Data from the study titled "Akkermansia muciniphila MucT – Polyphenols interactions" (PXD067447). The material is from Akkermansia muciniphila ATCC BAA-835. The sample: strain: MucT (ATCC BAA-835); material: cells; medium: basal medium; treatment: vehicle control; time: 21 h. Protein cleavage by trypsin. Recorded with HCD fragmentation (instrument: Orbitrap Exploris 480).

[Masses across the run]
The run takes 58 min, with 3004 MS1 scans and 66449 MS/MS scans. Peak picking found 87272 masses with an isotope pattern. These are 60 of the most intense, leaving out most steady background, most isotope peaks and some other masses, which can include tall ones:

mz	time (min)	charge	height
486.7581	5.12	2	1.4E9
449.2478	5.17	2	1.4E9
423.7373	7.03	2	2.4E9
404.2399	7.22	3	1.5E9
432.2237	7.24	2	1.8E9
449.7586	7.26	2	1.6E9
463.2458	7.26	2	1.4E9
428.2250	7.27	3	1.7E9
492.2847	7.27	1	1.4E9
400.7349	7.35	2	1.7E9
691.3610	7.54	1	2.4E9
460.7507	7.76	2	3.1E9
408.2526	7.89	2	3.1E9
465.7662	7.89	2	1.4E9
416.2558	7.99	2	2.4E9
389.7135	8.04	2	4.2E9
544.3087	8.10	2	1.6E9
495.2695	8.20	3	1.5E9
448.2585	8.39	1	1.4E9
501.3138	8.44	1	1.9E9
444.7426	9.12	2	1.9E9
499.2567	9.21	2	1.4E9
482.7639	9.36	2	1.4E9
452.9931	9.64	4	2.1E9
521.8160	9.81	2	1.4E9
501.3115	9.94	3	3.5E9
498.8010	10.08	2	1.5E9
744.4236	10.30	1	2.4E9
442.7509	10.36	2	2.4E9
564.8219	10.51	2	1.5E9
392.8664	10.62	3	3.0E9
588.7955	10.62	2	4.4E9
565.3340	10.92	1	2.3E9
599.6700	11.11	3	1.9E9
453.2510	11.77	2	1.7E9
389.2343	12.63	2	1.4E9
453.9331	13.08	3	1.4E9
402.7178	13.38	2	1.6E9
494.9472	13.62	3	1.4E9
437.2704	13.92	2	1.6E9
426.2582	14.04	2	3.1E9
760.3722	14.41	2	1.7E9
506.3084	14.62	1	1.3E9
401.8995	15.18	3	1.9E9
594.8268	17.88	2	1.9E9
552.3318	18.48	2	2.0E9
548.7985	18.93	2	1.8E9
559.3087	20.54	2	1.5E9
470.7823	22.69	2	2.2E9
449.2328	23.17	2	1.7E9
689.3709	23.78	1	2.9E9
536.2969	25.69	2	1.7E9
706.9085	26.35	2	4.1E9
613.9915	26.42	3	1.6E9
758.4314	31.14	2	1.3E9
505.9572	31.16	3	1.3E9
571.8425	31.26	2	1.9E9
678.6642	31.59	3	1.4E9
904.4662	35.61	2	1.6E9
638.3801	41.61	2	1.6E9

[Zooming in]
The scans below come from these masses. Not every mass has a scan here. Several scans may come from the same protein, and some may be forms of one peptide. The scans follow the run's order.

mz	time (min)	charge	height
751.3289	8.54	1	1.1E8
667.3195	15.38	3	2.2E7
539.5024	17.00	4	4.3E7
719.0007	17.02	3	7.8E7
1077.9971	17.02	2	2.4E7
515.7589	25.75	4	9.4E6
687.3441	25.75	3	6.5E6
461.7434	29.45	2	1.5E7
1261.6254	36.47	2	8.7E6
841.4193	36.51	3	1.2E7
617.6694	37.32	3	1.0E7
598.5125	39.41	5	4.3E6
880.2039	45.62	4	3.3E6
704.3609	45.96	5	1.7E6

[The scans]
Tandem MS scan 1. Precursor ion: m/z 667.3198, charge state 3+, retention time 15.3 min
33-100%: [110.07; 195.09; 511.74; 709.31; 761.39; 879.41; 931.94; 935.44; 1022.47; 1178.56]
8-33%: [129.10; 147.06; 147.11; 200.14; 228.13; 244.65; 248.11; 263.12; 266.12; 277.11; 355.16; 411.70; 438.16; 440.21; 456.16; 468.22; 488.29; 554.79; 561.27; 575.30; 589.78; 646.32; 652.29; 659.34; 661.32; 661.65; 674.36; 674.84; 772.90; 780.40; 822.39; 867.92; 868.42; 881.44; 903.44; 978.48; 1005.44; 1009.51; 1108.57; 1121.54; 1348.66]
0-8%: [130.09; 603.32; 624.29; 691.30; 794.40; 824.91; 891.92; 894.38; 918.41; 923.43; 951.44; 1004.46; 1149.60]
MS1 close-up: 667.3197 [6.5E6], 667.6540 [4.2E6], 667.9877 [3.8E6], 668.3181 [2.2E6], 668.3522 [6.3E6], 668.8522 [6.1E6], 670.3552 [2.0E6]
Sequence: HGASCPVGLGVSC[Propionamide]SADRNAK
Estimated confidence: probable
Protein: Fumarate hydratase class I (Amuc_2144, B2UPS4)
Peaks accounted for: {"110.07": "Imm-H", "129.10": "y1-H2O", "130.09": "y1-NH3", "147.11": "y1", "195.09": "b2", "200.14": "y2-H2O", "228.13": "GLG internal", "244.65": "y4^2", "248.11": "b3-H2O", "266.12": "b3", "277.11": "b6^2", "355.16": "b8^2", "411.70": "b9^2", "438.16": "b5-H2O", "440.21": "b10^2", "456.16": "b5", "468.22": "y8^2", "488.29": "y4", "511.74": "y9^2", "561.27": "y10^2", "589.78": "y11^2", "603.32": "y5", "646.32": "y12^2", "652.29": "b7", "661.32": "p-H2O^3", "661.65": "p-NH3^3", "674.36": "y6", "674.84": "y13^2", "691.30": "b8-H2O", "709.31": "b8", "761.39": "y7", "772.90": "y15^2", "794.40": "a9", "822.39": "b9", "867.92": "y17^2", "868.42": "y17^2 13C", "879.41": "b10", "903.44": "y18^2", "918.41": "y8-NH3", "923.43": "y19-NH3^2", "931.94": "y19^2", "935.44": "y8", "978.48": "b11", "1004.46": "y9-H2O", "1005.44": "y9-NH3", "1022.47": "y9", "1121.54": "y10", "1178.56": "y11", "1348.66": "y13"}

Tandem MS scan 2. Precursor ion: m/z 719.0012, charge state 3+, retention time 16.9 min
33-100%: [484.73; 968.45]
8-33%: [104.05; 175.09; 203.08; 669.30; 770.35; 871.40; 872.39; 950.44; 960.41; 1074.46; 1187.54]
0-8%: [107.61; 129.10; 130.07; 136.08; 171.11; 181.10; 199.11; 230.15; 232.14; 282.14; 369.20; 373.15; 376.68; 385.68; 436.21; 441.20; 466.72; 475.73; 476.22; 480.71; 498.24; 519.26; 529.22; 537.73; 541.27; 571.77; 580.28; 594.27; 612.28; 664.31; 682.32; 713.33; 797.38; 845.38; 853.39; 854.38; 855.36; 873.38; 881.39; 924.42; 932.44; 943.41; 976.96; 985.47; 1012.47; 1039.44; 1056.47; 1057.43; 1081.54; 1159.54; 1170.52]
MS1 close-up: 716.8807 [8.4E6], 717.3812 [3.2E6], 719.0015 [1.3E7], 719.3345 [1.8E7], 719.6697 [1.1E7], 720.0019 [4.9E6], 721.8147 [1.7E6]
Sequence: MASTKYYDNLPTTGNEHGR
Estimated confidence: confident
Protein: Fumarate hydratase class I (Amuc_2144, B2UPS4)
Peaks accounted for: {"104.05": "Imm-M", "136.08": "Imm-Y", "171.11": "PT-CO internal", "175.09": "a2", "181.10": "PT-H2O internal", "199.11": "PT internal", "203.08": "b2", "230.15": "TK internal", "232.14": "y2", "369.20": "y3", "373.15": "b4-H2O", "376.68": "y7-H2O^2", "385.68": "y7^2", "436.21": "y8^2", "475.73": "y9-H2O^2", "476.22": "y9-NH3^2", "480.71": "b8^2", "484.73": "y9^2", "498.24": "y4", "519.26": "b5", "529.22": "b9-NH3^2", "537.73": "b9^2", "541.27": "y10^2", "594.27": "b10^2", "612.28": "y5", "664.31": "b6-H2O", "669.30": "y6", "682.32": "b6", "713.33": "p-NH3^3", "770.35": "y7", "845.38": "b7", "853.39": "y8-H2O", "854.38": "y8-NH3", "871.40": "y8", "950.44": "y9-H2O", "960.41": "b8", "968.45": "y9", "976.96": "y17^2", "1012.47": "y18^2", "1057.43": "b9-NH3", "1074.46": "b9", "1081.54": "y10", "1159.54": "a10", "1170.52": "b10-NH3", "1187.54": "b10"}

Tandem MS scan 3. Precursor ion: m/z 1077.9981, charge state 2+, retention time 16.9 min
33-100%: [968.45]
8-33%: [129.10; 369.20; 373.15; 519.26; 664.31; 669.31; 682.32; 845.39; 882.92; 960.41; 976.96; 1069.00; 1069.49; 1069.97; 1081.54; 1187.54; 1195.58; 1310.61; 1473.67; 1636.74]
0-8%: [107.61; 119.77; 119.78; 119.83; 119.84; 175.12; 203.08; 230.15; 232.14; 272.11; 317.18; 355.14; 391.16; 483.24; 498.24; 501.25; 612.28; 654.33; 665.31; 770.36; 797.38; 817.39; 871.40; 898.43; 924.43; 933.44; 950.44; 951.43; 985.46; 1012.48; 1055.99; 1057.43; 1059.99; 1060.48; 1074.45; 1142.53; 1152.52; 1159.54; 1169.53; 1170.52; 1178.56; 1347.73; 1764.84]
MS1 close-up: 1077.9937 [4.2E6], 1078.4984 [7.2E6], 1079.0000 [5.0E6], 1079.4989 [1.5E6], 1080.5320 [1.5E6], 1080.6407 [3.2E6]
Same neutral mass as scan 2, in a different charge state and at about the same time. The peaks in common include that scan's y5, y6, y7, y8, y9, y10, y17^2 and y18^2.
Sequence: MASTKYYDNLPTTGNEHGR
Estimated confidence: confident
Protein: Fumarate hydratase class I (Amuc_2144, B2UPS4)
Peaks accounted for: {"175.12": "y1", "203.08": "b2", "230.15": "TK internal", "232.14": "y2", "272.11": "b3-H2O", "317.18": "STK internal", "369.20": "y3", "373.15": "b4-H2O", "391.16": "b4", "498.24": "y4", "501.25": "b5-H2O", "519.26": "b5", "612.28": "y5", "654.33": "a6", "664.31": "b6-H2O", "669.31": "y6", "682.32": "b6", "770.36": "y7", "817.39": "a7", "845.39": "b7", "871.40": "y8", "882.92": "y15^2", "924.43": "y16-H2O^2", "933.44": "y16^2", "950.44": "y9-H2O", "951.43": "y9-NH3", "960.41": "b8", "968.45": "y9", "976.96": "y17^2", "1012.48": "y18^2", "1057.43": "b9-NH3", "1069.49": "p-NH3^2", "1074.45": "b9", "1081.54": "y10", "1169.53": "b10-H2O", "1170.52": "b10-NH3", "1178.56": "y11-NH3", "1187.54": "b10", "1195.58": "y11", "1310.61": "y12", "1473.67": "y13", "1636.74": "y14", "1764.84": "y15"}

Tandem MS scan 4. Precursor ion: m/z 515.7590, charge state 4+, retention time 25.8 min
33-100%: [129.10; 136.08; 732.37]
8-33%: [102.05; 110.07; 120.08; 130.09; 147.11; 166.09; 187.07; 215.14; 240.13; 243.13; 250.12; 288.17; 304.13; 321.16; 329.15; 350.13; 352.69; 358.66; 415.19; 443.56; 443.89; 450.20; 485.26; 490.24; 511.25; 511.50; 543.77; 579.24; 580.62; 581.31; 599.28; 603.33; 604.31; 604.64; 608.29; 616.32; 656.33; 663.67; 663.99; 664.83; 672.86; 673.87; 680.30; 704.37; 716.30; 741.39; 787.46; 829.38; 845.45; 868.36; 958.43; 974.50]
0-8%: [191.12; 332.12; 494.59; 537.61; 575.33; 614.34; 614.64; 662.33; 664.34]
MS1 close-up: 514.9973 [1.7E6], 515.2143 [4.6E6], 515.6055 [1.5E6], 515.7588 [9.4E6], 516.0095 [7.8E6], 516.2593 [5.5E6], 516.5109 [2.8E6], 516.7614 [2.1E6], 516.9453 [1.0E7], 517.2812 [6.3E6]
Sequence: AFRDLELEKELHEEACK
Estimated confidence: confident
Protein: Fumarate hydratase class I (Amuc_2144, B2UPS4)
Peaks accounted for: {"102.05": "Imm-E", "110.07": "Imm-H", "120.08": "Imm-F", "129.10": "y1-H2O", "130.09": "y1-NH3", "147.11": "y1", "191.12": "a2", "215.14": "LE-CO internal", "243.13": "LE internal", "250.12": "y2", "304.13": "y3-NH3", "321.16": "y3", "358.66": "y6^2", "415.19": "y7^2", "443.56": "y11^3", "443.89": "y11^3 13C", "450.20": "y4", "485.26": "LELE internal", "490.24": "b4", "494.59": "b12^3", "511.25": "p-H2O^4", "511.50": "p-NH3^4", "537.61": "b13^3", "543.77": "y9^2", "575.33": "a5", "579.24": "y5", "580.62": "b14^3", "599.28": "y10-H2O^2", "603.33": "b5", "604.31": "b15^3", "608.29": "y10^2", "614.64": "y15^3", "616.32": "b10^2", "663.67": "y16^3", "664.34": "b11-NH3^2", "664.83": "y11^2", "672.86": "b11^2", "704.37": "a6", "716.30": "y6", "732.37": "b6", "741.39": "b12^2", "829.38": "y7", "845.45": "b7", "958.43": "y8", "974.50": "b8"}

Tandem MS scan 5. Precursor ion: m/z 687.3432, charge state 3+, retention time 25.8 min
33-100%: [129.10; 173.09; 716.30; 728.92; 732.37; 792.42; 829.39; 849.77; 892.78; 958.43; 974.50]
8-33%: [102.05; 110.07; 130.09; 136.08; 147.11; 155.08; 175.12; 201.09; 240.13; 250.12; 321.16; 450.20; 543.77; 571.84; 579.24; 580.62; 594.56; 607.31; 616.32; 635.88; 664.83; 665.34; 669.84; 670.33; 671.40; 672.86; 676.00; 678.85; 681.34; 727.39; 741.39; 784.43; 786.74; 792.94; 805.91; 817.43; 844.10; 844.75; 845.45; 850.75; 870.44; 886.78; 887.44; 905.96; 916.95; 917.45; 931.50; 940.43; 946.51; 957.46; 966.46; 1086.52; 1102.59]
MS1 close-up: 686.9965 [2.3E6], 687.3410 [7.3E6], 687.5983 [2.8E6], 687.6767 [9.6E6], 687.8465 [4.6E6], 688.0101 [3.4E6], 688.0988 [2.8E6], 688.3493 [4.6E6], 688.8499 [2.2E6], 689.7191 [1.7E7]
Same neutral mass as scan 4, in a different charge state and at about the same time. Shared peaks include that scan's y3, y4, y5, y6, y7, y8, y9^2 and y11^2.
Sequence: AFRDLELEKELHEEACK
Estimated confidence: confident
Protein: Fumarate hydratase class I (Amuc_2144, B2UPS4)
Peaks accounted for: {"102.05": "Imm-E", "110.07": "Imm-H", "129.10": "y1-H2O", "130.09": "y1-NH3", "147.11": "y1", "173.09": "EA-CO internal", "201.09": "EA internal", "250.12": "y2", "321.16": "y3", "450.20": "y4", "543.77": "y9^2", "579.24": "y5", "607.31": "b10-H2O^2", "616.32": "b10^2", "664.83": "y11^2", "672.86": "b11^2", "681.34": "p-H2O^3", "716.30": "y6", "732.37": "b6", "741.39": "b12^2", "805.91": "b13^2", "829.39": "y7", "845.45": "b7", "870.44": "b14^2", "905.96": "b15^2", "940.43": "y8-H2O", "946.51": "a8", "957.46": "b16^2", "958.43": "y8", "974.50": "b8", "1086.52": "y9", "1102.59": "b9"}

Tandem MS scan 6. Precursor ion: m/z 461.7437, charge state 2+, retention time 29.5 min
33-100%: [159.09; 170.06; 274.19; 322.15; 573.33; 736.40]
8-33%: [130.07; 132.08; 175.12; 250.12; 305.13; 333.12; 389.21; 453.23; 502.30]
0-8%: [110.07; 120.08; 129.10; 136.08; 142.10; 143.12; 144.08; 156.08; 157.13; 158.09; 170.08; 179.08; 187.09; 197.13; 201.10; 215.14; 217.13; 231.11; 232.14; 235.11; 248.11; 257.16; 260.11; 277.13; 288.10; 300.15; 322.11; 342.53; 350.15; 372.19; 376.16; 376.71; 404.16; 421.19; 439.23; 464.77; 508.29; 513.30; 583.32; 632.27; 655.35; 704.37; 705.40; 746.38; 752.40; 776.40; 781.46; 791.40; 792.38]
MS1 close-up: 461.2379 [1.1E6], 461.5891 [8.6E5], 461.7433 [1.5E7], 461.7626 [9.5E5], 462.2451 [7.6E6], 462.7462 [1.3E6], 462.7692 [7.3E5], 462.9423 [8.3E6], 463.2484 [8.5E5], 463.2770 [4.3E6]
Sequence: WYALDVR
Estimated confidence: confident
Protein: Fumarate hydratase class I (Amuc_2144, B2UPS4)
Peaks accounted for: {"136.08": "Imm-Y", "158.09": "y1-NH3", "159.09": "Imm-W", "175.12": "y1", "235.11": "YA internal", "257.16": "y2-NH3", "274.19": "y2", "300.15": "ALD internal", "322.15": "a2", "350.15": "b2", "372.19": "y3-NH3", "389.21": "y3", "421.19": "b3", "453.23": "p-NH3^2", "502.30": "y4", "573.33": "y5", "736.40": "y6"}

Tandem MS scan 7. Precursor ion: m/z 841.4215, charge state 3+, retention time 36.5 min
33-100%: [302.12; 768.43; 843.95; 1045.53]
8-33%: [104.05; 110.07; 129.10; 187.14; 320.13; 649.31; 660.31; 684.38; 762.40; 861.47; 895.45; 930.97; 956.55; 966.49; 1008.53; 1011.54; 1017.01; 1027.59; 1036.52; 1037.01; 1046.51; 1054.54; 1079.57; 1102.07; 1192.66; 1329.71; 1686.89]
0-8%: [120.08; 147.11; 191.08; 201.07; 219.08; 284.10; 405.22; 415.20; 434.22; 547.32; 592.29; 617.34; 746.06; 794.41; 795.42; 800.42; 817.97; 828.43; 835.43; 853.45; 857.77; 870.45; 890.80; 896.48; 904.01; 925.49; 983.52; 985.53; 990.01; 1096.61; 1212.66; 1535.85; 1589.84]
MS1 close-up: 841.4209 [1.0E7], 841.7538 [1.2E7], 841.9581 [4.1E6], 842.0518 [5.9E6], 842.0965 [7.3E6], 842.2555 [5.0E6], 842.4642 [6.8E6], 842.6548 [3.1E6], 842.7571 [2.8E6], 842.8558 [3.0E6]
Sequence: MSTLGTAACPPYHIAFVIGGTSAEK
Estimated confidence: confident
Protein: Fumarate hydratase class I (Amuc_2144, B2UPS4)
Peaks accounted for: {"104.05": "Imm-M", "110.07": "Imm-H", "120.08": "Imm-F", "129.10": "y1-H2O", "147.11": "y1", "191.08": "a2", "201.07": "b2-H2O", "219.08": "b2", "302.12": "b3-H2O", "320.13": "b3", "415.20": "b4-H2O", "434.22": "y4", "592.29": "y6", "649.31": "y7", "762.40": "y8", "795.42": "y15^2", "843.95": "y16^2", "861.47": "y9", "895.45": "y17^2", "930.97": "y18^2", "966.49": "y19^2", "1008.53": "y10", "1017.01": "y20^2", "1036.52": "y21-H2O^2", "1037.01": "y21-NH3^2", "1045.53": "y21^2", "1079.57": "y11", "1102.07": "y22^2", "1192.66": "y12", "1329.71": "y13", "1589.84": "y15", "1686.89": "y16"}
Apparently also in the isolation window: GRPSFDPLIIHVHHGSEVEKYTAVPEGLKDLVHTLASR, 5+, precursor 841.85. Ions: y5 547.32, b6 660.31, y6 684.38, b8 870.45, b10 1096.61, y14 1535.85

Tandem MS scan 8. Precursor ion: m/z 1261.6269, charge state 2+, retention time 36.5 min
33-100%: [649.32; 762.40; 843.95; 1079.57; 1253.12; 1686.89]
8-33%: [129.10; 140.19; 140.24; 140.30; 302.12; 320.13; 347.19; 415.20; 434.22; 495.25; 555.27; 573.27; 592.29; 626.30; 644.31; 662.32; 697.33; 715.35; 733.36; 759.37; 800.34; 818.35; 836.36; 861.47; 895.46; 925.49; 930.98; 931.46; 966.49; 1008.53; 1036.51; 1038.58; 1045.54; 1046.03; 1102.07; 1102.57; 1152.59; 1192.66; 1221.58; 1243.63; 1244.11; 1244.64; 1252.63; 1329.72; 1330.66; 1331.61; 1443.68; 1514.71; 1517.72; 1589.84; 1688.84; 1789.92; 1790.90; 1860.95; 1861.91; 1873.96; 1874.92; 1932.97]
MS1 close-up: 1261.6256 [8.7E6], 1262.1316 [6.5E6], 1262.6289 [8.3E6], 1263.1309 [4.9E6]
The same neutral mass as scan 7, at another charge and at about the same time. Shared peaks include scan 7's y15, y16, y16^2, y17^2, y18^2, y19^2, y21^2 and y22^2.
Sequence: MSTLGTAACPPYHIAFVIGGTSAEK
Estimated confidence: confident
Protein: Fumarate hydratase class I (Amuc_2144, B2UPS4)
Peaks accounted for: {"129.10": "y1-H2O", "302.12": "b3-H2O", "320.13": "b3", "347.19": "y3", "415.20": "b4-H2O", "434.22": "y4", "573.27": "b6-H2O", "592.29": "y6", "644.31": "b7-H2O", "649.32": "y7", "662.32": "b7", "715.35": "b8-H2O", "733.36": "b8", "762.40": "y8", "818.35": "b9-H2O", "836.36": "b9", "843.95": "y16^2", "861.47": "y9", "895.46": "y17^2", "930.98": "y18^2", "966.49": "y19^2", "1008.53": "y10", "1036.51": "y21-H2O^2", "1045.54": "y21^2", "1079.57": "y11", "1102.07": "y22^2", "1102.57": "y22^2 13C", "1152.59": "y23^2", "1192.66": "y12", "1252.63": "p-H2O^2", "1253.12": "p-NH3^2", "1329.72": "y13", "1443.68": "b14", "1514.71": "b15", "1589.84": "y15", "1686.89": "y16", "1789.92": "y17", "1860.95": "y18", "1873.96": "b18"}

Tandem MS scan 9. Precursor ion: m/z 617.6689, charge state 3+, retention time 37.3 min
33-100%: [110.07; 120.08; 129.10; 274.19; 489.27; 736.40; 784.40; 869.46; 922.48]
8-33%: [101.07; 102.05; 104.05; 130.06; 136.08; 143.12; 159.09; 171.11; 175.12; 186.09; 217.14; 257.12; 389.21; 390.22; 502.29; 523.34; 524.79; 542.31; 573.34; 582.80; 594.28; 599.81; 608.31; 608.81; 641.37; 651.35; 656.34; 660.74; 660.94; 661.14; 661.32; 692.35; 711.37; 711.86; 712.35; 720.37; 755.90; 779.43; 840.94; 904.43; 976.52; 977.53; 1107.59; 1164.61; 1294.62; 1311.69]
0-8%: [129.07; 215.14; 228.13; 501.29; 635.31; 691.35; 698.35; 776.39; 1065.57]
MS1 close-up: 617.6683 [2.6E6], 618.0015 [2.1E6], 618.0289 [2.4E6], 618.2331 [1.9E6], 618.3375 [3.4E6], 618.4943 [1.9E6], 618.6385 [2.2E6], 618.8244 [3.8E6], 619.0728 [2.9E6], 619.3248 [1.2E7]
Against scan 6, the neutral mass is about 928.51 Da heavier. Shared peaks include scan 6's y1, y2, y3, y4, y5 and y6.
Sequence: LGLGAQFGGKWYALDVR
Estimated confidence: confident
Protein: Fumarate hydratase class I (Amuc_2144, B2UPS4)
Peaks accounted for: {"101.07": "Imm-Q", "120.08": "Imm-F", "129.07": "GA internal", "136.08": "Imm-Y", "143.12": "a2", "159.09": "Imm-W", "171.11": "b2", "175.12": "y1", "228.13": "GLG internal", "257.12": "GAQ internal", "274.19": "y2", "389.21": "y3", "502.29": "y4", "573.34": "y5", "656.34": "y11^2", "711.37": "y12-H2O^2", "711.86": "y12-NH3^2", "720.37": "y12^2", "736.40": "y6", "755.90": "y13^2", "784.40": "y14^2", "840.94": "y15^2", "869.46": "y16^2", "922.48": "y7", "1107.59": "y9", "1164.61": "y10", "1311.69": "y11"}

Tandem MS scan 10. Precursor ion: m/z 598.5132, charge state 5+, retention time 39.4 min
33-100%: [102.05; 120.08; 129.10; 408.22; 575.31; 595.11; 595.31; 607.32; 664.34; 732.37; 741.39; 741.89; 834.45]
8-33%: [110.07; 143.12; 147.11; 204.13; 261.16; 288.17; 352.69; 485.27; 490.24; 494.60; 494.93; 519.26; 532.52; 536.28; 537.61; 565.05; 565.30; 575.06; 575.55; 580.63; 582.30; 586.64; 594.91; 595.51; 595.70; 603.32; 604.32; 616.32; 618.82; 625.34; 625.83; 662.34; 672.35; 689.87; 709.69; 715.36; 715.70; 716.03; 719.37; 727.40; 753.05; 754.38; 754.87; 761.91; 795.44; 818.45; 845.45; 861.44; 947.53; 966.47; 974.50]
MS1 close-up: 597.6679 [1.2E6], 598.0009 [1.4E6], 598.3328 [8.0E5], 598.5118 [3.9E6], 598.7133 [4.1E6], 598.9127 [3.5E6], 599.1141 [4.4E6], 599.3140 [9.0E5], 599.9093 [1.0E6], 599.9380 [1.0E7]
Relative to scan 5, the neutral mass is about 928.52 Da heavier. Shared peaks include that scan's b6, b7, b8, b10^2, b12^2 and y1.
Sequence: AFRDLELEKELHEEACKLGLGAQFGGK
Estimated confidence: confident
Protein: Fumarate hydratase class I (Amuc_2144, B2UPS4)
Peaks accounted for: {"102.05": "Imm-E", "110.07": "Imm-H", "120.08": "Imm-F", "129.10": "y1-H2O", "147.11": "y1", "204.13": "y2", "261.16": "y3", "408.22": "y4", "490.24": "b4", "494.60": "b12^3", "494.93": "b12^3 13C", "519.26": "y5-NH3", "536.28": "y5", "537.61": "b13^3", "580.63": "b14^3", "586.64": "y17^3", "594.91": "p-H2O^5", "595.11": "p-NH3^5", "595.31": "p-NH3^5 13C", "595.51": "p-NH3^5 13C2", "603.32": "b5", "604.32": "b15^3", "607.32": "y6", "616.32": "b10^2", "625.34": "y13^2", "625.83": "y13^2 13C", "664.34": "y7", "672.35": "y19^3", "689.87": "y14^2", "715.36": "y20^3", "732.37": "b6", "741.39": "b12^2", "741.89": "b12^2 13C", "753.05": "y21^3", "754.38": "y15^2", "834.45": "y9", "845.45": "b7", "861.44": "b14-H2O^2", "947.53": "y10", "974.50": "b8"}

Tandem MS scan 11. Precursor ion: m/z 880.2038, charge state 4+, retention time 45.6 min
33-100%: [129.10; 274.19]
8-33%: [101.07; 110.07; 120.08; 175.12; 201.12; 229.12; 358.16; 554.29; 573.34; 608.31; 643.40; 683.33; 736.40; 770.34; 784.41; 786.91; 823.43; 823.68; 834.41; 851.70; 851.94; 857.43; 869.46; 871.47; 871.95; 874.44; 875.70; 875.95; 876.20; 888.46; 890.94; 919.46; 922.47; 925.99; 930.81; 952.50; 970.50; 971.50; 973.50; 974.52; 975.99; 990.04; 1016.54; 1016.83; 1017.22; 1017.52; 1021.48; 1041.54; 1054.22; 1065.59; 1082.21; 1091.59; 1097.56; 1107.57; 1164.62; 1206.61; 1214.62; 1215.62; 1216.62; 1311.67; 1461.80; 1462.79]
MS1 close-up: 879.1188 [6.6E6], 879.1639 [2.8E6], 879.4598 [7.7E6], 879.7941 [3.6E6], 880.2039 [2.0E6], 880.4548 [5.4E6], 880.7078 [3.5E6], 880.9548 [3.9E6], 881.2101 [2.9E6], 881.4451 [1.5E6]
Against scan 9, this peptide measures about 1666.80 Da heavier. Recurring here: that scan's y2, y5, y6, y7, y10, y11, y14^2 and y16^2.
Sequence: DLELEKELHEEACKLGLGAQFGGKWYALDVR
Estimated confidence: confident
Protein: Fumarate hydratase class I (Amuc_2144, B2UPS4)
Peaks accounted for: {"101.07": "Imm-Q", "110.07": "Imm-H", "120.08": "Imm-F", "175.12": "y1", "201.12": "a2", "229.12": "b2", "274.19": "y2", "358.16": "b3", "554.29": "b9^2", "573.34": "y5", "683.33": "b11^2", "736.40": "y6", "770.34": "b13^2", "784.41": "y14^2", "834.41": "b14^2", "857.43": "b7", "869.46": "y16^2", "875.70": "p-H2O^4", "875.95": "p-NH3^4", "876.20": "p-NH3^4 13C", "890.94": "b15^2", "919.46": "b16^2", "922.47": "y7", "925.99": "y17^2", "930.81": "y25^3", "952.50": "b8-H2O", "970.50": "b8", "971.50": "b8 13C", "973.50": "y26^3", "975.99": "b17^2", "990.04": "y18^2", "1016.54": "y27^3", "1041.54": "y19^2", "1054.22": "y28^3", "1082.21": "b29^3", "1107.57": "b9", "1164.62": "y10", "1311.67": "y11"}

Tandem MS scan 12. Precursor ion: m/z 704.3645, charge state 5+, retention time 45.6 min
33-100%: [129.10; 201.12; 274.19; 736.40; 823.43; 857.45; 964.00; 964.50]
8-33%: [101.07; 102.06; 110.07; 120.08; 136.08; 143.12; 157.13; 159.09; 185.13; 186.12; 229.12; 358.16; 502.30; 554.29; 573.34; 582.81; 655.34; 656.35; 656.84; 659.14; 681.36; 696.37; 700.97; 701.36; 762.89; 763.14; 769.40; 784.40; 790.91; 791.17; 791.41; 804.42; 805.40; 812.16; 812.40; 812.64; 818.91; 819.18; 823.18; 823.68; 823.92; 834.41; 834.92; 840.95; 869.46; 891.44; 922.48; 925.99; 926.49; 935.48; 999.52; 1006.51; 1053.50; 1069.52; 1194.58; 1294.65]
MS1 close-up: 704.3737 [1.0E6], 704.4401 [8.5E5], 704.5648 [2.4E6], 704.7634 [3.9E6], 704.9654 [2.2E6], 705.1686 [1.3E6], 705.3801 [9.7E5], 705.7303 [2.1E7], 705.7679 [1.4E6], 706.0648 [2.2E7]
Same neutral mass as scan 11, at another charge and at about the same time. Shared peaks include that scan's b14^2, y2, y5, y6, y7, y14^2, y16^2 and y17^2.
Sequence: DLELEKELHEEACKLGLGAQFGGKWYALDVR
Estimated confidence: probable
Protein: Fumarate hydratase class I (Amuc_2144, B2UPS4)
Peaks accounted for: {"101.07": "Imm-Q", "102.06": "Imm-E", "110.07": "Imm-H", "120.08": "Imm-F", "136.08": "Imm-Y", "157.13": "AL-CO internal", "159.09": "Imm-W", "185.13": "AL internal", "186.12": "GK internal", "201.12": "a2", "229.12": "b2", "274.19": "y2", "358.16": "b3", "502.30": "y4", "554.29": "b9^2", "573.34": "y5", "582.81": "y10^2", "656.35": "y11^2", "681.36": "y30^5", "700.97": "p-NH3^5", "736.40": "y6", "784.40": "y14^2", "804.42": "y22^3", "834.41": "b14^2", "834.92": "b14^2 13C", "840.95": "y15^2", "869.46": "y16^2", "922.48": "y7", "925.99": "y17^2", "926.49": "y17^2 13C", "1294.65": "y11-NH3"}

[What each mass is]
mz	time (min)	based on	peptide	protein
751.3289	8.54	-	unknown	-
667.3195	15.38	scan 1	HGASCPVGLGVSC[Propionamide]SADRNAK	Fumarate hydratase class I (B2UPS4)
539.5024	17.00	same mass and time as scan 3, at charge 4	MASTKYYDNLPTTGNEHGR	Fumarate hydratase class I (B2UPS4)
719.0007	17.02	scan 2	MASTKYYDNLPTTGNEHGR	Fumarate hydratase class I (B2UPS4)
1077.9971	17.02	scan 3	MASTKYYDNLPTTGNEHGR	Fumarate hydratase class I (B2UPS4)
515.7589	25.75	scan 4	AFRDLELEKELHEEACK	Fumarate hydratase class I (B2UPS4)
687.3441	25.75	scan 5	AFRDLELEKELHEEACK	Fumarate hydratase class I (B2UPS4)
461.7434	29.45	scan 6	WYALDVR	Fumarate hydratase class I (B2UPS4)
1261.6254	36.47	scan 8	MSTLGTAACPPYHIAFVIGGTSAEK	Fumarate hydratase class I (B2UPS4)
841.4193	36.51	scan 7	MSTLGTAACPPYHIAFVIGGTSAEK	Fumarate hydratase class I (B2UPS4)
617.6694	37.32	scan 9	LGLGAQFGGKWYALDVR	Fumarate hydratase class I (B2UPS4)
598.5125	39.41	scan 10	AFRDLELEKELHEEACKLGLGAQFGGK	Fumarate hydratase class I (B2UPS4)
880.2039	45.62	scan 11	DLELEKELHEEACKLGLGAQFGGKWYALDVR	Fumarate hydratase class I (B2UPS4)
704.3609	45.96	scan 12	DLELEKELHEEACKLGLGAQFGGKWYALDVR	Fumarate hydratase class I (B2UPS4)

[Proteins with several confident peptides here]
- Scans 1, 2, 3, 4, 5, 6, 7, 8, 9, 10, 11 and 12: 8 peptides of Fumarate hydratase class I (Amuc_2144, B2UPS4). These scans cover residues 216-240, 247-299 and 306-325 of its 548 residues.